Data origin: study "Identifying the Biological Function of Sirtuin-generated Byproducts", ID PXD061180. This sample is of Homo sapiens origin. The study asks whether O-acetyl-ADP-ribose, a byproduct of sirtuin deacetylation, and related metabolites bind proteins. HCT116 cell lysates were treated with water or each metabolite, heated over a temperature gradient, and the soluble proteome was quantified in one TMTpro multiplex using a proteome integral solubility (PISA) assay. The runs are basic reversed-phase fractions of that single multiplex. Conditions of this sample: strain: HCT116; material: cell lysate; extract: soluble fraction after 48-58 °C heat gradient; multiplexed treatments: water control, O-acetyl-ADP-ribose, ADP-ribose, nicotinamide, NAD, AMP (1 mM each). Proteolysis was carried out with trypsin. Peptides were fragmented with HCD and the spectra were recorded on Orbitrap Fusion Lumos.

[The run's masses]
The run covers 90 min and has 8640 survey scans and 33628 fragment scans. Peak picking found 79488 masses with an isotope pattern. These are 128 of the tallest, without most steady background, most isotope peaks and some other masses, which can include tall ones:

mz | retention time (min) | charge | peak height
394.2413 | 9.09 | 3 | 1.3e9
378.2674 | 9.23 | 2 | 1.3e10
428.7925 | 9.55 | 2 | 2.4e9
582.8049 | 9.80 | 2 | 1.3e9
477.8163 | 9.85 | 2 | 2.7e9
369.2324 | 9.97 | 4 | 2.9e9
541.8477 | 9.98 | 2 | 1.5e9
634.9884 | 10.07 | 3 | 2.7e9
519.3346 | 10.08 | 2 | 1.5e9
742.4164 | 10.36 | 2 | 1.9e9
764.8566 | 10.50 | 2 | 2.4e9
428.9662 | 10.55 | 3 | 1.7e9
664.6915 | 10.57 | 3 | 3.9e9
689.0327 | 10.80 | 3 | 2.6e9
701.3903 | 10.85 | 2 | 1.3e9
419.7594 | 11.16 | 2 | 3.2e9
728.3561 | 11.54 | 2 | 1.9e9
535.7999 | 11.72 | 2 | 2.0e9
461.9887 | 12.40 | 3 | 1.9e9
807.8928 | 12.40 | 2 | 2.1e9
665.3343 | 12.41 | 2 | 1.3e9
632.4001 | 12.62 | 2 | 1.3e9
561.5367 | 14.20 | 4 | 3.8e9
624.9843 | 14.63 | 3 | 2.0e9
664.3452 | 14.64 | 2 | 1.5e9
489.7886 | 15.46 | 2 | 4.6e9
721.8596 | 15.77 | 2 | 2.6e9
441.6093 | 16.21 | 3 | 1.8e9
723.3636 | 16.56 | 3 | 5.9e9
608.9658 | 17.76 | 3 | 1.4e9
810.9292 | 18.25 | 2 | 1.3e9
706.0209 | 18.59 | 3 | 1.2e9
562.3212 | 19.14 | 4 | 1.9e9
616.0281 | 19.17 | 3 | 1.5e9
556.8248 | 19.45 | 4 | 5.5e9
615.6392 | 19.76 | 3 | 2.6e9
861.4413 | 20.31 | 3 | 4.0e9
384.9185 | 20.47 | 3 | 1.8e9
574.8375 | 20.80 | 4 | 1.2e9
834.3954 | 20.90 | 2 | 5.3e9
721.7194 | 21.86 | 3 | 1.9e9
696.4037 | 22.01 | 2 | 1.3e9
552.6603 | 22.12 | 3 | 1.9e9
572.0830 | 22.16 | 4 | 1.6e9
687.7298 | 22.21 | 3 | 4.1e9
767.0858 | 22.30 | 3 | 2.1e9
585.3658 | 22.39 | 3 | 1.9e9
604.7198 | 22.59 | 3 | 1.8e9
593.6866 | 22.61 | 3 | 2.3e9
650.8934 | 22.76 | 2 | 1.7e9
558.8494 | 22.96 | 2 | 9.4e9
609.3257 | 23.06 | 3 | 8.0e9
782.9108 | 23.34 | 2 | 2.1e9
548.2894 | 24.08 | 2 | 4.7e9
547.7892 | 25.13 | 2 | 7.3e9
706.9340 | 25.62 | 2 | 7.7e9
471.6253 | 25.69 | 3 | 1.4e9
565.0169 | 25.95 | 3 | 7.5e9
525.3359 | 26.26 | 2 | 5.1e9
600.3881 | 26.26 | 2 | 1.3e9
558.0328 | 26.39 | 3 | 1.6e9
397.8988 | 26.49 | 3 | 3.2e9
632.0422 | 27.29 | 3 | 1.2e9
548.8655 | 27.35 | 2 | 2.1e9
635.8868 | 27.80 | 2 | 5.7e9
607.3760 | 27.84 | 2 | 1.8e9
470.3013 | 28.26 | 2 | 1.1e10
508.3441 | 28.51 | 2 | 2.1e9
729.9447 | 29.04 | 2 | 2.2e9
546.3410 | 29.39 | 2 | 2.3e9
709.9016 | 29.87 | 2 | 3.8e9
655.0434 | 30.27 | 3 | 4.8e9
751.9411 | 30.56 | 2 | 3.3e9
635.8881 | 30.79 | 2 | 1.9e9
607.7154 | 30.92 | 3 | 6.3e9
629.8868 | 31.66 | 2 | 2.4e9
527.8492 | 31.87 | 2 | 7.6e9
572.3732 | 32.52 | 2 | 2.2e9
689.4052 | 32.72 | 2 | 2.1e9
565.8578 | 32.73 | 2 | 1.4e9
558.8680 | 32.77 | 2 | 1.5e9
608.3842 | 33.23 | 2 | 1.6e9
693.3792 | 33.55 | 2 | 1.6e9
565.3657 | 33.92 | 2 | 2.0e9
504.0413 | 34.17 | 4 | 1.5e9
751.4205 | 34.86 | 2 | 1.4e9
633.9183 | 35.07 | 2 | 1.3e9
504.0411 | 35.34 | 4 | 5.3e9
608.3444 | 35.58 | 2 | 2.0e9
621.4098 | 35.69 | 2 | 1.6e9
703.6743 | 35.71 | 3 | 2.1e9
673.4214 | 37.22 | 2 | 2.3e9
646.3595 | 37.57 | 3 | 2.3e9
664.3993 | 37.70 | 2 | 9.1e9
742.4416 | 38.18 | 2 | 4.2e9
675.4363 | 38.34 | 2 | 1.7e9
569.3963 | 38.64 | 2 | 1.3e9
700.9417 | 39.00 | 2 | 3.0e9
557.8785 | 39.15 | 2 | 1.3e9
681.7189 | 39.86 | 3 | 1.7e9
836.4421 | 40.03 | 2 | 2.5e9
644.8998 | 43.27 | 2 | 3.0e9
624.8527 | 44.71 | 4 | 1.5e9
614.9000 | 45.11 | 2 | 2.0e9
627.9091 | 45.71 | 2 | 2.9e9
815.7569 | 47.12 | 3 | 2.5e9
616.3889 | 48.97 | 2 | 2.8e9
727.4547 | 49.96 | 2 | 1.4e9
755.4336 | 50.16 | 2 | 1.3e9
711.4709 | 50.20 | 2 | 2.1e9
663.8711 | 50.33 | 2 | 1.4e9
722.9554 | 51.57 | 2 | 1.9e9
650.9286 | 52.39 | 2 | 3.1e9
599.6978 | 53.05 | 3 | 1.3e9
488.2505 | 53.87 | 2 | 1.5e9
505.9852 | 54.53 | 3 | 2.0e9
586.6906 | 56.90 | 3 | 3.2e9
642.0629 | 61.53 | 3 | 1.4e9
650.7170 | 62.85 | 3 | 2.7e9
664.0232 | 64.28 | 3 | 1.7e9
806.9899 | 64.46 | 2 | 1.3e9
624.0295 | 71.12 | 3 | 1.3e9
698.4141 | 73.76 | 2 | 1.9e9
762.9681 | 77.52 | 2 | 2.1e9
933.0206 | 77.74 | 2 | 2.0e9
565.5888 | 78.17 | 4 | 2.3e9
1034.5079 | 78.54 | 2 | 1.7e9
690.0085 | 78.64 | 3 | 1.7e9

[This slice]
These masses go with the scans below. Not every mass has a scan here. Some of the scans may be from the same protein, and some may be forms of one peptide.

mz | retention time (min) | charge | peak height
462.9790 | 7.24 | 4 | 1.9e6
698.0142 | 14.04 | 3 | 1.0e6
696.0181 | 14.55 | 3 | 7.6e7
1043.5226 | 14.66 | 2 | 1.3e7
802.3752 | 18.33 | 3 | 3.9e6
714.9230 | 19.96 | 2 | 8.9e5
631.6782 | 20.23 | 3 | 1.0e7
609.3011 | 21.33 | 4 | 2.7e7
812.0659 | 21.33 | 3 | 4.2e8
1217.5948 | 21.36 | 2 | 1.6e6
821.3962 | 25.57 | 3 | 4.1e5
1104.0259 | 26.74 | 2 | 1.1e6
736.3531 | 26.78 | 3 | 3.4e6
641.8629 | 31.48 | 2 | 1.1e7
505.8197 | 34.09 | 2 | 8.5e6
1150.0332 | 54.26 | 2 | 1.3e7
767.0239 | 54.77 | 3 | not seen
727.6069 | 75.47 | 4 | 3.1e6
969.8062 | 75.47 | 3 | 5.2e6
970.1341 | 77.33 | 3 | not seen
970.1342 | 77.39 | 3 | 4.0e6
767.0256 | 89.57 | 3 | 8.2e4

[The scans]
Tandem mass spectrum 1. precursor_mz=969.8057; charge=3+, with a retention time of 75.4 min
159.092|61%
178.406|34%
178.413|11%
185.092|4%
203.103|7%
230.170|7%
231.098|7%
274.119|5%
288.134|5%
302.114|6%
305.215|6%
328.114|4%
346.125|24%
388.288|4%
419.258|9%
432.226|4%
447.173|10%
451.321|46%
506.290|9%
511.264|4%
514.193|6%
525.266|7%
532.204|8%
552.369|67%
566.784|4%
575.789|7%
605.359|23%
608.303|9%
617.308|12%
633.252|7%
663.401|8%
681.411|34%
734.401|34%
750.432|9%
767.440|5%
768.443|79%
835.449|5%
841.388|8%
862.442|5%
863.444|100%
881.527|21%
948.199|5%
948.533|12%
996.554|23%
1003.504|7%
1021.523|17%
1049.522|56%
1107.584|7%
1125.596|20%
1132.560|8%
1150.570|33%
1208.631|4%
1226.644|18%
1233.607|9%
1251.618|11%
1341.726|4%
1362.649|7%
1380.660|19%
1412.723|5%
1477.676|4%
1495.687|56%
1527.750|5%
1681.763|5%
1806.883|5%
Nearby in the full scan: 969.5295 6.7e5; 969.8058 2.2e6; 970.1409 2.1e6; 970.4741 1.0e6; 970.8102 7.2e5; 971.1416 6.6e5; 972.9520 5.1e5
What it could be:
  [TMTpro]-NSVEEWTTEDWTEDLSETK[TMTpro] | 99%
Assignments:
159.09  immonium W
185.09  int TT-H2O
203.10  int TT
231.10  int TE
274.12  int DW-CO
288.13  int WT
302.11  int DW
305.22  whole tag
328.11  int TED-H2O
346.13  int TED
419.26  b1+
447.17  int TTED
451.32  y1+
506.29  b2+
532.20  int TEDW
552.37  y2+
605.36  b3+
663.40  y3-H2O+
681.41  y3+
734.40  b4+
750.43  y4-H2O+
768.44  y4+
835.45  a5+
863.44  b5+
881.53  y5+
996.55  y6+
1021.52  a6+
1049.52  b6+
1107.58  y7-H2O+
1125.60  y7+
1132.56  b7-H2O+
1150.57  b7+
1208.63  y8-H2O+
1226.64  y8+
1233.61  b8-H2O+
1251.62  b8+
1362.65  b9-H2O+
1380.66  b9+
1412.72  y9+
1477.68  b10-H2O+
1495.69  b10+
1527.75  y10+
1681.76  b11+

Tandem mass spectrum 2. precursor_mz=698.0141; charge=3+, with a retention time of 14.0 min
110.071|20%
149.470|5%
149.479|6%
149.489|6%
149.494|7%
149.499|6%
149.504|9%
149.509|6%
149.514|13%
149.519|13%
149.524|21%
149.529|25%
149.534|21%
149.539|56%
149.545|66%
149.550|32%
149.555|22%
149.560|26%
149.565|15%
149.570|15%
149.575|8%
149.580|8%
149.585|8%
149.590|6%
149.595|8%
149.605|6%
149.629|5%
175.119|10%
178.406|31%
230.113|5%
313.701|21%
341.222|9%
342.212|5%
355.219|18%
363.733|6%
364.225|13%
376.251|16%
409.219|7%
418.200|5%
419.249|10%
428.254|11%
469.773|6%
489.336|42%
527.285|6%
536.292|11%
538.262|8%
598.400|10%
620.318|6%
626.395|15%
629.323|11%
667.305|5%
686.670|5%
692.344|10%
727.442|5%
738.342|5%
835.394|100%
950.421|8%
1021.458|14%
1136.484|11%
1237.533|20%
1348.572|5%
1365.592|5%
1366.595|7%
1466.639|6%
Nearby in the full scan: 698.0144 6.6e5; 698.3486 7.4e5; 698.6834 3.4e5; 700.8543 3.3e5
What it could be:
  [TMTpro]-ALHTQTDADPAEEYAR | 99%
Assignments:
110.07  immonium H
175.12  y1+
230.11  int TQ
313.70  b3++
355.22  b4-H2O++
364.23  b4++
376.25  b1+
409.22  y3+
418.20  y7++
419.25  b5-H2O++
428.25  b5++
469.77  b6-H2O++
489.34  b2+
527.29  b7-H2O++
536.29  b7++
538.26  y4+
598.40  a3+
620.32  b9-H2O++
626.40  b3+
629.32  b9++
667.31  y5+
692.34  precursor-NH3+++
727.44  b4+
738.34  y6+
835.39  y7+
950.42  y8+
1021.46  y9+
1136.48  y10+
1237.53  y11+
1348.57  y12-NH3+
1365.59  y12+
1366.60  y12+ iso1
1466.64  y13+

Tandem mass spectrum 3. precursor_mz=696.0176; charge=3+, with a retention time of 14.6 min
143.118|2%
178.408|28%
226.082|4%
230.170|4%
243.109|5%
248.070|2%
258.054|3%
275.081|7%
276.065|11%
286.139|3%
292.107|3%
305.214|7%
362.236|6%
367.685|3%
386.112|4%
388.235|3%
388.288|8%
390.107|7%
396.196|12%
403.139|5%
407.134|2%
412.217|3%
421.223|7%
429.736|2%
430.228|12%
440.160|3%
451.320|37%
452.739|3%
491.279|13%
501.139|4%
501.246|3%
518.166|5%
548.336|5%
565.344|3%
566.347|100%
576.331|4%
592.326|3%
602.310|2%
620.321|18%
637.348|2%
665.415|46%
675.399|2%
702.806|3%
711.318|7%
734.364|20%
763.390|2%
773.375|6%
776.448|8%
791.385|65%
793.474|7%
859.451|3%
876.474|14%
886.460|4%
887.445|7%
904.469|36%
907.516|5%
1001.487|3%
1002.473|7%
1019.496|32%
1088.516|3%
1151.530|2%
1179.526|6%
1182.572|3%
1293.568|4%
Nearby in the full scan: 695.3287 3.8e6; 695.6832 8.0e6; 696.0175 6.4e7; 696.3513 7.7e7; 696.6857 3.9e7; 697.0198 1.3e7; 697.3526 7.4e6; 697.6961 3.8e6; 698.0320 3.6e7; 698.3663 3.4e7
What it could be:
  [TMTpro]-GEENGIDC[Carbamidomethyl]NQVDK[TMTpro] | 99%
Assignments:
243.11  int NQ
248.07  int DC[Carbamidomethyl]-CO
275.08  int C[Carbamidomethyl]N
276.07  int DC[Carbamidomethyl]
286.14  int GID
305.21  whole tag
362.24  b1+
388.24  y4-H2O++
390.11  int DC[Carbamidomethyl]N
403.14  int C[Carbamidomethyl]NQ
451.32  y1+
491.28  b2+
518.17  int DC[Carbamidomethyl]NQ
548.34  y2-H2O+
566.35  y2+
592.33  a3+
602.31  b3-H2O+
620.32  b3+
665.42  y3+
734.36  b4+
763.39  a5+
773.38  b5-H2O+
776.45  y4-NH3+
791.39  b5+
793.47  y4+
876.47  a6+
886.46  b6-H2O+
887.45  b6-NH3+
904.47  b6+
907.52  y5+
1001.49  b7-H2O+
1002.47  b7-NH3+
1019.50  b7+
1151.53  a8+
1179.53  b8+
1182.57  y7+
1293.57  b9+

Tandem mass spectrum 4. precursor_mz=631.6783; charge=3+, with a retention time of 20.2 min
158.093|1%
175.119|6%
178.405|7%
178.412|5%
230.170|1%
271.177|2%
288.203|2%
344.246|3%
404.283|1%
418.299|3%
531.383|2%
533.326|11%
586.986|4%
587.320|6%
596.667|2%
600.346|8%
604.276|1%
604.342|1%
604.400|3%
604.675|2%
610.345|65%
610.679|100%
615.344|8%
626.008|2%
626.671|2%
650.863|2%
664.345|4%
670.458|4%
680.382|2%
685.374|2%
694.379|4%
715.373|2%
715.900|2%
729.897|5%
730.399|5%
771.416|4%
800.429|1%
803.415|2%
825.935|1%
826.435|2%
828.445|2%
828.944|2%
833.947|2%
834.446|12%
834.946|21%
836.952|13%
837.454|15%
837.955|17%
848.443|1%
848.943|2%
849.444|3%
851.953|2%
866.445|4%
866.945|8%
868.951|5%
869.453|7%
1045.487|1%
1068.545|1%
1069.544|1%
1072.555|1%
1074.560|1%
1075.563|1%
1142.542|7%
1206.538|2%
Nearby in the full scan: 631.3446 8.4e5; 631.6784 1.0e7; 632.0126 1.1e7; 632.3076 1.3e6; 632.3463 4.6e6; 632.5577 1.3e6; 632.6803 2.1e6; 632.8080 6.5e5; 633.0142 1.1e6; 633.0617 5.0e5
What it could be:
  [TMTpro]-ILRPGGSEDASAM[Oxidation]LR | 90%
Assignments:
158.09  y1-NH3+
175.12  y1+
271.18  y2-NH3+
288.20  y2+
344.25  b3++
418.30  b1+
531.38  b2+
600.35  y6-CH4SO+
610.35  precursor-CH4SO+++
610.68  precursor-CH4SO+++ iso1
615.34  b9++
626.01  precursor-NH3+++
650.86  b10++
664.35  y6+
670.46  b3-NH3+
685.37  b11-H2O++
694.38  b11++
715.37  y7-CH4SO+
729.90  b12++
730.40  b12++ iso1
803.42  b13++
1045.49  y11-CH4SO+
1142.54  y12-CH4SO+
1206.54  y12+

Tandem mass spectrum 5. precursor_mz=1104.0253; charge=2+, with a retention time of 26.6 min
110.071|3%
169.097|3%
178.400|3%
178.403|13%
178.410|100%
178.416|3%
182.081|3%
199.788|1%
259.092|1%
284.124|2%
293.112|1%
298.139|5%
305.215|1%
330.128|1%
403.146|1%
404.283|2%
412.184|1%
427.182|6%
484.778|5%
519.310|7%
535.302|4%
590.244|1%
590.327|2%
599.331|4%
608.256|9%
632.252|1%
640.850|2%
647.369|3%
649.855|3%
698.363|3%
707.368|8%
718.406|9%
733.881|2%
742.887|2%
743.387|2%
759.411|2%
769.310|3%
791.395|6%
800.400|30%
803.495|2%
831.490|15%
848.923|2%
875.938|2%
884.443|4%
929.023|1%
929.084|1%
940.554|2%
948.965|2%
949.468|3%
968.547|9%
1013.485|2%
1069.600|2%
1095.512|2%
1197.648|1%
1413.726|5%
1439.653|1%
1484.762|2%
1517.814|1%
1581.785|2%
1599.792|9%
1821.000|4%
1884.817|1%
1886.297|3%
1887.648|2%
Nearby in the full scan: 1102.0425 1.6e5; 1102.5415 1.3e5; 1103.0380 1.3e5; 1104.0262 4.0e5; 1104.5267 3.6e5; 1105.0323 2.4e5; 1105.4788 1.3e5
What it could be:
  [TMTpro]-VDQALHTQTDADPAEEY | 99%
Assignments:
110.07  immonium H
169.10  int PA
182.08  y1+
259.09  int EE
284.12  int ADP
293.11  y2-H2O+
298.14  int PAE
305.22  whole tag
330.13  int AEE
403.15  int TDAD
404.28  b1+
427.18  int PAEE
519.31  b2+
590.24  y5-H2O+
590.33  b8-H2O++
599.33  b8++
608.26  y5+
640.85  b9-H2O++
647.37  b3+
649.86  b9++
698.36  b10-H2O++
707.37  b10++
718.41  b4+
733.88  b11-H2O++
742.89  b11++
743.39  b11++ iso1
791.40  b12-H2O++
800.40  b12++
803.50  a5+
831.49  b5+
848.92  b13++
875.94  b14-NH3++
884.44  b14++
940.55  a6+
948.97  b15++
949.47  b15++ iso1
968.55  b6+
1013.49  b16++
1069.60  b7+
1095.51  precursor-NH3++
1197.65  b8+
1413.73  b10+
1484.76  b11+
1581.79  b12-H2O+
1599.79  b12+

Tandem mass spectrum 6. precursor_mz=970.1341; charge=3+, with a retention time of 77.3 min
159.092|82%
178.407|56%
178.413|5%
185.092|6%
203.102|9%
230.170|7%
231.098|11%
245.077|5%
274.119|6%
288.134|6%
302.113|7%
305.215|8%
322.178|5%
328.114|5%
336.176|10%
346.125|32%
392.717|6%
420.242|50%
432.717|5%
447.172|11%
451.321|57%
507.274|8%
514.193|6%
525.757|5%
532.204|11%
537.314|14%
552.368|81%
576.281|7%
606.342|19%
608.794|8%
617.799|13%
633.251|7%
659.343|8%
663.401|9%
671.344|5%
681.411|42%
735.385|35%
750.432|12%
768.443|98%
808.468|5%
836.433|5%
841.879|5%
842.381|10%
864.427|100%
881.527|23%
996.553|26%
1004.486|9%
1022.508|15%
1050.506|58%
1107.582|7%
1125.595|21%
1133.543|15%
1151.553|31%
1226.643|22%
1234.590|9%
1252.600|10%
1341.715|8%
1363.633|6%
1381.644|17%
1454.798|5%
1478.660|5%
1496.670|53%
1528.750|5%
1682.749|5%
Against scan 1, the neutral mass is about 0.99 Da heavier. Recurring here: scan 1's y1+, y2+, y3+, y4+, y5+, y6+, y7+ and y8+. Moved by the same mass: that scan's b1+ to 420.24, b2+ to 507.27, b3+ to 606.34, b4+ to 735.39, b5+ to 864.43.
What it could be:
  [TMTpro]-N[Deamidated]SVEEWTTEDWTEDLSETK[TMTpro] | 99%
Assignments:
159.09  immonium W
185.09  int TT-H2O
203.10  int TT
231.10  int TE
245.08  int ED
274.12  int DW-CO
288.13  int WT
302.11  int DW
305.22  whole tag
328.11  int TED-H2O
346.13  int TED
420.24  b1+
447.17  int TTED
451.32  y1+
507.27  b2+
532.20  int TEDW
552.37  y2+
606.34  b3+
663.40  y3-H2O+
681.41  y3+
735.39  b4+
750.43  y4-H2O+
768.44  y4+
836.43  a5+
864.43  b5+
881.53  y5+
996.55  y6+
1022.51  a6+
1050.51  b6+
1107.58  y7-H2O+
1125.60  y7+
1133.54  b7-H2O+
1151.55  b7+
1226.64  y8+
1234.59  b8-H2O+
1252.60  b8+
1363.63  b9-H2O+
1381.64  b9+
1478.66  b10-H2O+
1496.67  b10+
1682.75  b11+

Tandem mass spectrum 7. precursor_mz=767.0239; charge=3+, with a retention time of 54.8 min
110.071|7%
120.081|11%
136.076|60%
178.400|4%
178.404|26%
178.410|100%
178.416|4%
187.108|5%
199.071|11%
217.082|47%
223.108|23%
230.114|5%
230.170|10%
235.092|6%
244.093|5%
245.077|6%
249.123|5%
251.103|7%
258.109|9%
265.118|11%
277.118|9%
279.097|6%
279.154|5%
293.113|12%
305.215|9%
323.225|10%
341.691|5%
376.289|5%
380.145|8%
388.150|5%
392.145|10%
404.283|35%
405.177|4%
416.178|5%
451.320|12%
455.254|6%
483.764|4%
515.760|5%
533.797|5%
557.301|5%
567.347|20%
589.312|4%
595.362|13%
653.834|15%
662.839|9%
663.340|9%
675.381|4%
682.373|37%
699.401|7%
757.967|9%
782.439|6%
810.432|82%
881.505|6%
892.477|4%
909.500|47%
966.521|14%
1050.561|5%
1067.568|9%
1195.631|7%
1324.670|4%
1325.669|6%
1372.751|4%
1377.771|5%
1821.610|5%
What it could be:
  [TMTpro]-VYDQVGTQEFEDVSYES | 99%
Assignments:
120.08  immonium F
136.08  immonium Y
187.11  int VS
217.08  y2-H2O+
223.11  int SY-CO
230.11  int TQ
235.09  y2+
244.09  int DQ
245.08  int ED
249.12  int EF-CO
251.10  int SY
258.11  int QE
265.12  int YE-CO
277.12  int EF
279.10  int YD
293.11  int YE
305.22  whole tag
376.29  a1+
380.15  y3-H2O+
392.15  int FED
404.28  b1+
405.18  int QEF
416.18  int GTQE
567.35  b2+
682.37  b3+
782.44  a4+
810.43  b4+
881.51  a5+
892.48  b5-NH3+
909.50  b5+
966.52  b6+
1067.57  b7+
1195.63  b8+
1324.67  b9+
1325.67  b9+ iso1

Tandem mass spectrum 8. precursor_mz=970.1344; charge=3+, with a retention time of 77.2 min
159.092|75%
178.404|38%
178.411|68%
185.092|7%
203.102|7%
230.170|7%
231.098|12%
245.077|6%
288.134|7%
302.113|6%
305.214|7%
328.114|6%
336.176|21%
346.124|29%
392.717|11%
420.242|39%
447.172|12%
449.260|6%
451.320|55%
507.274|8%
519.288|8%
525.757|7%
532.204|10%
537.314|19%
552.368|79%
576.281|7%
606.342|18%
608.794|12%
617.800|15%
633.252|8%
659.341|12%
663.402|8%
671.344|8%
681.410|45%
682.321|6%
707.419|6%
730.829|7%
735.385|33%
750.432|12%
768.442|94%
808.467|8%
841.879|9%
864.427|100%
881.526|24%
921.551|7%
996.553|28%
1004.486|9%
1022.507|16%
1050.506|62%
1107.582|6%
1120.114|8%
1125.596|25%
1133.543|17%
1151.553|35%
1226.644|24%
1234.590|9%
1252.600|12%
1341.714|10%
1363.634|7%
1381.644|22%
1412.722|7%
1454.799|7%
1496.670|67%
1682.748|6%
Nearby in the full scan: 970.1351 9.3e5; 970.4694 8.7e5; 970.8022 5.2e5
Same precursor as scan 6 and at about the same time. Shared peaks include that scan's y1+, y2+, y3+, y4+, y5+, y6+, y7+ and y8+.
What it could be:
  [TMTpro]-N[Deamidated]SVEEWTTEDWTEDLSETK[TMTpro] | 99%
Assignments:
159.09  immonium W
185.09  int TT-H2O
203.10  int TT
231.10  int TE
245.08  int ED
288.13  int WT
302.11  int DW
305.21  whole tag
328.11  int TED-H2O
346.12  int TED
420.24  b1+
447.17  int TTED
451.32  y1+
507.27  b2+
532.20  int TEDW
552.37  y2+
606.34  b3+
663.40  y3-H2O+
681.41  y3+
735.39  b4+
750.43  y4-H2O+
768.44  y4+
864.43  b5+
881.53  y5+
996.55  y6+
1022.51  a6+
1050.51  b6+
1107.58  y7-H2O+
1125.60  y7+
1133.54  b7-H2O+
1151.55  b7+
1226.64  y8+
1234.59  b8-H2O+
1252.60  b8+
1363.63  b9-H2O+
1381.64  b9+
1412.72  y9+
1496.67  b10+
1682.75  b11+

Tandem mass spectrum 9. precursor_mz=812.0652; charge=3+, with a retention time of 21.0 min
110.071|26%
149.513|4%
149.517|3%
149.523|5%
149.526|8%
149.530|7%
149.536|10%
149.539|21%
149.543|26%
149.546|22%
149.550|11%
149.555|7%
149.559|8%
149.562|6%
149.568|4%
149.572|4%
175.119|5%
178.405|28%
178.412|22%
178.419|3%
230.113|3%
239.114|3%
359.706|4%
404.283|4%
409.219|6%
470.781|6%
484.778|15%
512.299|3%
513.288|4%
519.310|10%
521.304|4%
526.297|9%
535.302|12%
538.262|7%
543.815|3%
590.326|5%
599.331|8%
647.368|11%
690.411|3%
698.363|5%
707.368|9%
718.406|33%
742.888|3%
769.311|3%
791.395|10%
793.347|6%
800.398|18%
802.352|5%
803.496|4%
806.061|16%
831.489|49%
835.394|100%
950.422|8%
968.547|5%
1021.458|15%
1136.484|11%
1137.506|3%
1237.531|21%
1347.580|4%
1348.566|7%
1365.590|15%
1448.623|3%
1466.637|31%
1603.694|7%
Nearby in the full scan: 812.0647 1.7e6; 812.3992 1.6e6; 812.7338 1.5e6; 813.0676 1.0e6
Compared with scan 5, this peptide measures about 227.14 Da heavier. Shared peaks include that scan's b3+, b4+, b5+, b6+, b8++, b10++, b11++ and b12++. Shifted by that mass: that scan's y1+ to 409.22 (y3+ here), y5+ to 835.39 (y7+ here).
What it could be:
  [TMTpro]-VDQALHTQTDADPAEEYAR | 99%
Assignments:
110.07  immonium H
175.12  y1+
230.11  int TQ
239.11  int HT
404.28  b1+
409.22  y3+
484.78  b6++
519.31  b2+
526.30  b7-H2O++
535.30  b7++
538.26  y4+
590.33  b8-H2O++
599.33  b8++
647.37  b3+
690.41  a4+
698.36  b10-H2O++
707.37  b10++
718.41  b4+
742.89  b11++
791.40  b12-H2O++
793.35  y14-H2O++
800.40  b12++
802.35  y14++
803.50  a5+
806.06  precursor-H2O+++
831.49  b5+
835.39  y7+
950.42  y8+
968.55  b6+
1021.46  y9+
1136.48  y10+
1237.53  y11+
1347.58  y12-H2O+
1348.57  y12-NH3+
1365.59  y12+
1448.62  y13-H2O+
1466.64  y13+
1603.69  y14+

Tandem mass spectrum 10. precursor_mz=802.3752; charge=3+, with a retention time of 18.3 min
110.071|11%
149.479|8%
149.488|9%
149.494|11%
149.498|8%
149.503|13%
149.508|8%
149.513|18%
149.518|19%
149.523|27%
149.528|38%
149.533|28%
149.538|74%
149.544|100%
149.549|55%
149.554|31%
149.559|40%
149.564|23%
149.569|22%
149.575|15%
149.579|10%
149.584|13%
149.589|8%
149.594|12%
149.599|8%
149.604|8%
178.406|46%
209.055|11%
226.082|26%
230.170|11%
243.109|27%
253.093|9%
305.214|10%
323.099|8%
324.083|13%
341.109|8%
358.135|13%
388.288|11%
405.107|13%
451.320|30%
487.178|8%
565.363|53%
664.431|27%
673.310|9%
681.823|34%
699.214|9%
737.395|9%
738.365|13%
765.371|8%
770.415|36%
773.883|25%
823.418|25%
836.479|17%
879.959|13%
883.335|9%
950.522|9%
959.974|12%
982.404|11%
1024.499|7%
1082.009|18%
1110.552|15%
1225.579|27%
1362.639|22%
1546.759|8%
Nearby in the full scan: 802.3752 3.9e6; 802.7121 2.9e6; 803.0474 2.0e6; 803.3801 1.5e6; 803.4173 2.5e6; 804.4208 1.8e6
What it could be:
  NQDEC[Carbamidomethyl]IVALHDC[Carbamidomethyl]NGDVNK[TMTpro] | 99%
Assignments:
110.07  immonium H
226.08  b2-NH3+
243.11  b2+
305.21  whole tag
341.11  b3-NH3+
358.14  b3+
405.11  int DEC[Carbamidomethyl]
451.32  y1+
487.18  b4+
565.36  y2+
664.43  y3+
673.31  y9-NH3++
681.82  y9++
738.37  y10++
765.37  y11-NH3++
773.88  y11++
823.42  y12++
836.48  y5+
879.96  y13++
950.52  y6+
959.97  y14++
1024.50  y15++
1082.01  y16++
1110.55  y7+
1225.58  y8+
1362.64  y9+
1546.76  y11+

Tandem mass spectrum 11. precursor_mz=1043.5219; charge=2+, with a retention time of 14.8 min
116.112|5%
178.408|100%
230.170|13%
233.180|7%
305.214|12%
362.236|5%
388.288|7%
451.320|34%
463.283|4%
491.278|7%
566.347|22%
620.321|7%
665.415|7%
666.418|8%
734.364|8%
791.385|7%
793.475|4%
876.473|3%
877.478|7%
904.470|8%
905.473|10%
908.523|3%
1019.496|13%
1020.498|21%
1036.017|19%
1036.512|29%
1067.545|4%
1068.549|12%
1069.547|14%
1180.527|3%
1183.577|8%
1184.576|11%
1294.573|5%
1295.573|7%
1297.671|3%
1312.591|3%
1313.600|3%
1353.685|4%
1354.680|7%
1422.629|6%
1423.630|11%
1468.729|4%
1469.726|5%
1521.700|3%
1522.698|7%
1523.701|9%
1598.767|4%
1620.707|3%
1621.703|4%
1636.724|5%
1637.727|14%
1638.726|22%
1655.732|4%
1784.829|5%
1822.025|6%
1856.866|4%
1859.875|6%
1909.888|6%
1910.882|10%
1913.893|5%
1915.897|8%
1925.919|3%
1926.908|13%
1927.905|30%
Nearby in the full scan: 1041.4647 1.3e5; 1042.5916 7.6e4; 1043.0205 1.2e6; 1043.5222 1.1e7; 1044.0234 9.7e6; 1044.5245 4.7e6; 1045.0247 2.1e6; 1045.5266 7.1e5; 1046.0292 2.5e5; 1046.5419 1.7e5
The same neutral mass as scan 3, in a different charge state and at about the same time. Recurring here: scan 3's b4+, b5+, b6+, b7+, y1+, y2+, y3+ and y4+.
What it could be:
  [TMTpro]-GEENGIDC[Carbamidomethyl]NQVDK[TMTpro] | 99%
Assignments:
305.21  whole tag
362.24  b1+
451.32  y1+
463.28  a2+
491.28  b2+
566.35  y2+
620.32  b3+
665.42  y3+
734.36  b4+
791.39  b5+
793.48  y4+
876.47  a6+
904.47  b6+
1019.50  b7+
1067.55  y6+

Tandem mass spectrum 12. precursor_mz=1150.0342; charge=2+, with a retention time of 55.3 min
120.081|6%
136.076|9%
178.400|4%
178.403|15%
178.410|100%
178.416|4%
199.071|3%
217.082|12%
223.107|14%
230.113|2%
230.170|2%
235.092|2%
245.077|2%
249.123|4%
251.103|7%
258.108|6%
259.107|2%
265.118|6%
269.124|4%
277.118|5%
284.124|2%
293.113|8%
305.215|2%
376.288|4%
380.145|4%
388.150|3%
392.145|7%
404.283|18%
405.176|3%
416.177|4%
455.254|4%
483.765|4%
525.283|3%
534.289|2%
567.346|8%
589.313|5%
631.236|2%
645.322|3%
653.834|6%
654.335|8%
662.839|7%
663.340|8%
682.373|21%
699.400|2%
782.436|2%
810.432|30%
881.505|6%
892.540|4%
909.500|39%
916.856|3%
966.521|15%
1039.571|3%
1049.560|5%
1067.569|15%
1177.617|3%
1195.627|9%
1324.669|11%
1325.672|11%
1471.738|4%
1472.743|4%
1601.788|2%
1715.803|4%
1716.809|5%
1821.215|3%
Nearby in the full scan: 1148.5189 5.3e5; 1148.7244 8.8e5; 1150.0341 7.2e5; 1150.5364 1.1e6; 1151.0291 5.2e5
Same neutral mass as scan 7, at another charge and at about the same time. Recurring here: scan 7's b3+, b4+, b5+, b6+, b7+, b8+, b9+ and y2+.
What it could be:
  [TMTpro]-VYDQVGTQEFEDVSYES | 99%
Assignments:
120.08  immonium F
136.08  immonium Y
217.08  y2-H2O+
223.11  int SY-CO
230.11  int TQ
235.09  y2+
245.08  int ED
249.12  int EF-CO
251.10  int SY
258.11  int QE
259.11  int EF-H2O
265.12  int YE-CO
277.12  int EF
293.11  int YE
305.22  whole tag
376.29  a1+
380.15  y3-H2O+
392.15  int FED
404.28  b1+
405.18  int QEF
416.18  int GTQE
567.35  b2+
682.37  b3+
782.44  a4+
810.43  b4+
881.51  a5+
909.50  b5+
966.52  b6+
1039.57  a7+
1049.56  b7-H2O+
1067.57  b7+
1177.62  b8-H2O+
1195.63  b8+
1324.67  b9+
1325.67  b9+ iso1
1471.74  b10+
1472.74  b10+ iso1
1715.80  b12+
1716.81  b12+ iso1

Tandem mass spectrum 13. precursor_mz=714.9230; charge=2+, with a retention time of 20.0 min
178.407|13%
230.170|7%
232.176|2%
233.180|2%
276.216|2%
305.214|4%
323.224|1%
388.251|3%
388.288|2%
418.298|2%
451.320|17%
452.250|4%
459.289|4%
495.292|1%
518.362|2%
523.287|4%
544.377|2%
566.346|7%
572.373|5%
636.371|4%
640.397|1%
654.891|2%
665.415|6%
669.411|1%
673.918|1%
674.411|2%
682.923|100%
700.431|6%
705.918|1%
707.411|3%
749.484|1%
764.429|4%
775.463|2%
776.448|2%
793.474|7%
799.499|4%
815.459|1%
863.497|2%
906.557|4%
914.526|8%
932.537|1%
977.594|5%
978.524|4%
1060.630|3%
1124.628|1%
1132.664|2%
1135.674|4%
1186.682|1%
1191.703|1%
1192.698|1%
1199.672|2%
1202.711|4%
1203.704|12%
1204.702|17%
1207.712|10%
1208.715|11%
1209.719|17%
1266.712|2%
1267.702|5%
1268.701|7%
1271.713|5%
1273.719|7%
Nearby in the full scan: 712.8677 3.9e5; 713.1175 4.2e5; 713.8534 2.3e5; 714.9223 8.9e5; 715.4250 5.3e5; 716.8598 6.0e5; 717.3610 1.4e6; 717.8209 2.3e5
What it could be:
  [TMTpro]-M[Oxidation]AIQVDK[TMTpro] | 99%
Assignments:
305.21  whole tag
451.32  y1+
452.25  b1+
459.29  b2-CH4SO+
495.29  a2+
523.29  b2+
566.35  y2+
572.37  b3-CH4SO+
636.37  b3+
665.42  y3+
682.92  precursor-CH4SO++
700.43  b4-CH4SO+
705.92  precursor-H2O++
764.43  b4+
775.46  y4-H2O+
776.45  y4-NH3+
793.47  y4+
799.50  b5-CH4SO+
863.50  b5+
906.56  y5+
914.53  b6-CH4SO+
977.59  y6+
978.52  b6+

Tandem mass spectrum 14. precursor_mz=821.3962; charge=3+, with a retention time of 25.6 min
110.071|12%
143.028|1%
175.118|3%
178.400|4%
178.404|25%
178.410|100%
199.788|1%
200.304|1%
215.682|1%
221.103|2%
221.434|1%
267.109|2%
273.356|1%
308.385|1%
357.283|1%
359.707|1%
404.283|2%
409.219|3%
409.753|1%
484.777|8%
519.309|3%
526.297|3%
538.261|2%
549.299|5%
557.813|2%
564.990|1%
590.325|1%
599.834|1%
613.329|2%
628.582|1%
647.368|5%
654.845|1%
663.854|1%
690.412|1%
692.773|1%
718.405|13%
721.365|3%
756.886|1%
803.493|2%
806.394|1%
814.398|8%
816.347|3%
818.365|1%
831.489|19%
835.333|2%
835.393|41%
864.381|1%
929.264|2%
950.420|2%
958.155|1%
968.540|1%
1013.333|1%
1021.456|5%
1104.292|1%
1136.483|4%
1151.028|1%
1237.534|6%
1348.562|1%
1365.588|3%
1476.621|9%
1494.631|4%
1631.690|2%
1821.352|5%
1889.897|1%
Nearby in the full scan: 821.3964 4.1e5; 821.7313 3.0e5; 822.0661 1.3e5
Against scan 9, this peptide measures about 27.99 Da heavier. Recurring here: scan 9's y3+, y4+, y7+, y8+, y9+, y10+, y11+ and y12+. Shifted by that mass, divided by the ion's charge: that scan's b7++ to 549.30, b8++ to 613.33, b10++ to 721.37, b11++ to 756.89, b12++ to 814.40.
What it could be:
  [TMTpro]-VDQALHT[Formyl]QTDADPAEEYAR | 90%
Assignments:
110.07  immonium H
175.12  y1+
267.11  int HT[Formyl]
404.28  b1+
409.22  y3+
484.78  b6++
519.31  b2+
538.26  y4+
549.30  b7++
613.33  b8++
647.37  b3+
654.85  b9-H2O++
663.85  b9++
690.41  a4+
718.41  b4+
721.37  b10++
756.89  b11++
803.49  a5+
814.40  b12++
816.35  y14++
818.37  y7-NH3+
831.49  b5+
835.39  y7+
864.38  y15-NH3++
950.42  y8+
968.54  b6+
1021.46  y9+
1136.48  y10+
1237.53  y11+
1348.56  y12-NH3+
1365.59  y12+
1476.62  y13-H2O+
1494.63  y13+
1631.69  y14+

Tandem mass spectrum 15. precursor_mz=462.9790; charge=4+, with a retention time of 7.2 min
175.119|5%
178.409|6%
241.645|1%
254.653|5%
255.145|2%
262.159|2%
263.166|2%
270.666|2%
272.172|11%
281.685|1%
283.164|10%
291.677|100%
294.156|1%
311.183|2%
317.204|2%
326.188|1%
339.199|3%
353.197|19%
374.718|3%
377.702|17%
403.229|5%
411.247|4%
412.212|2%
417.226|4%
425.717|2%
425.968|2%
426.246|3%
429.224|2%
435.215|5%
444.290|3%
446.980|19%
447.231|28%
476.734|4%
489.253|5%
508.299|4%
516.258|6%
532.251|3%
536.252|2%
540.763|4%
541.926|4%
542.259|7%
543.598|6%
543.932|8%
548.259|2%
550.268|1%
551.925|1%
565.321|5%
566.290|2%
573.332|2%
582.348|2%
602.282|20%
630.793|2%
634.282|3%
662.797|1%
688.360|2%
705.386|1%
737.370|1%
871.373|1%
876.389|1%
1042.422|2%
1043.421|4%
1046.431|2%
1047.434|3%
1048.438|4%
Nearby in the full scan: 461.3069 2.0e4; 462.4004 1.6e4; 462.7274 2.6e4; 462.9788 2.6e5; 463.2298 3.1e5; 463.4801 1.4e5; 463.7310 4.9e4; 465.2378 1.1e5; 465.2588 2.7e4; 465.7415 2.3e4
What it could be:
  [TMTpro]-REDQM[Oxidation]DGDGPRPR | 99%
Assignments:
175.12  y1+
254.65  y4-NH3++
255.15  y2-NH3+
263.17  y4++
272.17  y2+
283.16  y5-NH3++
291.68  y5++
311.18  int GPR
353.20  b3++
377.70  y7++
411.25  y3-NH3+
417.23  b4++
435.22  y8++
446.98  precursor-CH4SO++++
447.23  precursor-CH4SO++++ iso1
508.30  y4-NH3+
548.26  b6++
565.32  y5-NH3+
573.33  b2-NH3+
582.35  y5+
634.28  b8++
662.80  b9++
688.36  b3-NH3+
705.39  b3+
737.37  y7-NH3+

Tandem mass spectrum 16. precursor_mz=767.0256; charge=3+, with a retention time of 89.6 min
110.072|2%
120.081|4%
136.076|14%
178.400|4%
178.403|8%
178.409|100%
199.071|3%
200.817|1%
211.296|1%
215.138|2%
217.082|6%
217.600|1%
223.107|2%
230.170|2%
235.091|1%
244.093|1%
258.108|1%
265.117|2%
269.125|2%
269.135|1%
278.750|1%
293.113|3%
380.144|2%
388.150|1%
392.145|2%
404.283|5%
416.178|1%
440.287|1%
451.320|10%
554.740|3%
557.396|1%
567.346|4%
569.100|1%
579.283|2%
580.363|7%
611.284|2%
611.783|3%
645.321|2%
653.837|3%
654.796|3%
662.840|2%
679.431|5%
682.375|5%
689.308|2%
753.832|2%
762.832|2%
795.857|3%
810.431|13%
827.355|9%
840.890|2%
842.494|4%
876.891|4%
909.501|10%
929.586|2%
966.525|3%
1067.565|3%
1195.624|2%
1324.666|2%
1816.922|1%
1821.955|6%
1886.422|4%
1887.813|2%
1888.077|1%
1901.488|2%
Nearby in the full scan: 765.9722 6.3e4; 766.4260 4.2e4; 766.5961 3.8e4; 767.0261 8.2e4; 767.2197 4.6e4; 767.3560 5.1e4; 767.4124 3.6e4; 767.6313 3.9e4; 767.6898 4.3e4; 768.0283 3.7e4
Same neutral mass as scan 12, at another charge, but 34 min later. Shared peaks include that scan's b3+, b4+, b5+, b6+, b7+, b8+, b9+ and y2+.
What it could be:
  [TMTpro]-VYDQVGTQEFEDVSYES | 99%
Assignments:
120.08  immonium F
136.08  immonium Y
217.08  y2-H2O+
235.09  y2+
380.14  y3-H2O+
392.15  int FED
404.28  b1+
416.18  int GTQE
567.35  b2+
682.38  b3+
810.43  b4+
909.50  b5+
966.53  b6+
1067.57  b7+
1195.62  b8+
1324.67  b9+

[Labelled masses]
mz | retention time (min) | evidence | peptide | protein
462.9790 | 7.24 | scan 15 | [TMTpro]-REDQM[Oxidation]DGDGPRPR | SURF2
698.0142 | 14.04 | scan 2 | [TMTpro]-ALHTQTDADPAEEYAR | THOP1
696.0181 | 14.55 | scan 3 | [TMTpro]-GEENGIDC[Carbamidomethyl]NQVDK[TMTpro] | UBAP2
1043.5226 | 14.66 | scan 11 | [TMTpro]-GEENGIDC[Carbamidomethyl]NQVDK[TMTpro] | UBAP2
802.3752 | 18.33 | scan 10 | NQDEC[Carbamidomethyl]IVALHDC[Carbamidomethyl]NGDVNK[TMTpro] | UBAP2
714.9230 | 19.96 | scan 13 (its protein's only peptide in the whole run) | [TMTpro]-M[Oxidation]AIQVDK[TMTpro] | TRAPPC9 (rests on one peptide)
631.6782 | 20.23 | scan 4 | [TMTpro]-ILRPGGSEDASAM[Oxidation]LR | THOP1
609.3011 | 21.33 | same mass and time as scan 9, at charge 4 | [TMTpro]-VDQALHTQTDADPAEEYAR | THOP1
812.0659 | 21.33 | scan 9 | [TMTpro]-VDQALHTQTDADPAEEYAR | THOP1
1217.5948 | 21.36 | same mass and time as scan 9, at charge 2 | [TMTpro]-VDQALHTQTDADPAEEYAR | THOP1
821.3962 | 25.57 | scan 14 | [TMTpro]-VDQALHT[Formyl]QTDADPAEEYAR | THOP1
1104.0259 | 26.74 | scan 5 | [TMTpro]-VDQALHTQTDADPAEEY | THOP1
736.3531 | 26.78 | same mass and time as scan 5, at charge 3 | [TMTpro]-VDQALHTQTDADPAEEY | THOP1
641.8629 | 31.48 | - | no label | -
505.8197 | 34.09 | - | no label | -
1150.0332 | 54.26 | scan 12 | [TMTpro]-VYDQVGTQEFEDVSYES | THOP1
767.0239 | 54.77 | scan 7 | [TMTpro]-VYDQVGTQEFEDVSYES | THOP1
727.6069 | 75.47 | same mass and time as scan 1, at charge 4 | [TMTpro]-NSVEEWTTEDWTEDLSETK[TMTpro] | UBAP2
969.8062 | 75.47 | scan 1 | [TMTpro]-NSVEEWTTEDWTEDLSETK[TMTpro] | UBAP2
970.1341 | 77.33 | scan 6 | [TMTpro]-N[Deamidated]SVEEWTTEDWTEDLSETK[TMTpro] | UBAP2
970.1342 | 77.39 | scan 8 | [TMTpro]-N[Deamidated]SVEEWTTEDWTEDLSETK[TMTpro] | UBAP2
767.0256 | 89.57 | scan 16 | [TMTpro]-VYDQVGTQEFEDVSYES | THOP1

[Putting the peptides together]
- Scans 1, 3, 6, 8, 10 and 11: 3 peptides of Ubiquitin-associated protein 2 (UBAP2, Q5T6F2). These scans cover residues 67-84, 150-162 and 253-271 of its 1119 residues.
- Scans 2, 4, 5, 7, 9, 12, 14 and 16: 5 peptides of Thimet oligopeptidase (THOP1, P52888). These scans cover residues 47-63, 560-578 and 645-659 of its 689 residues.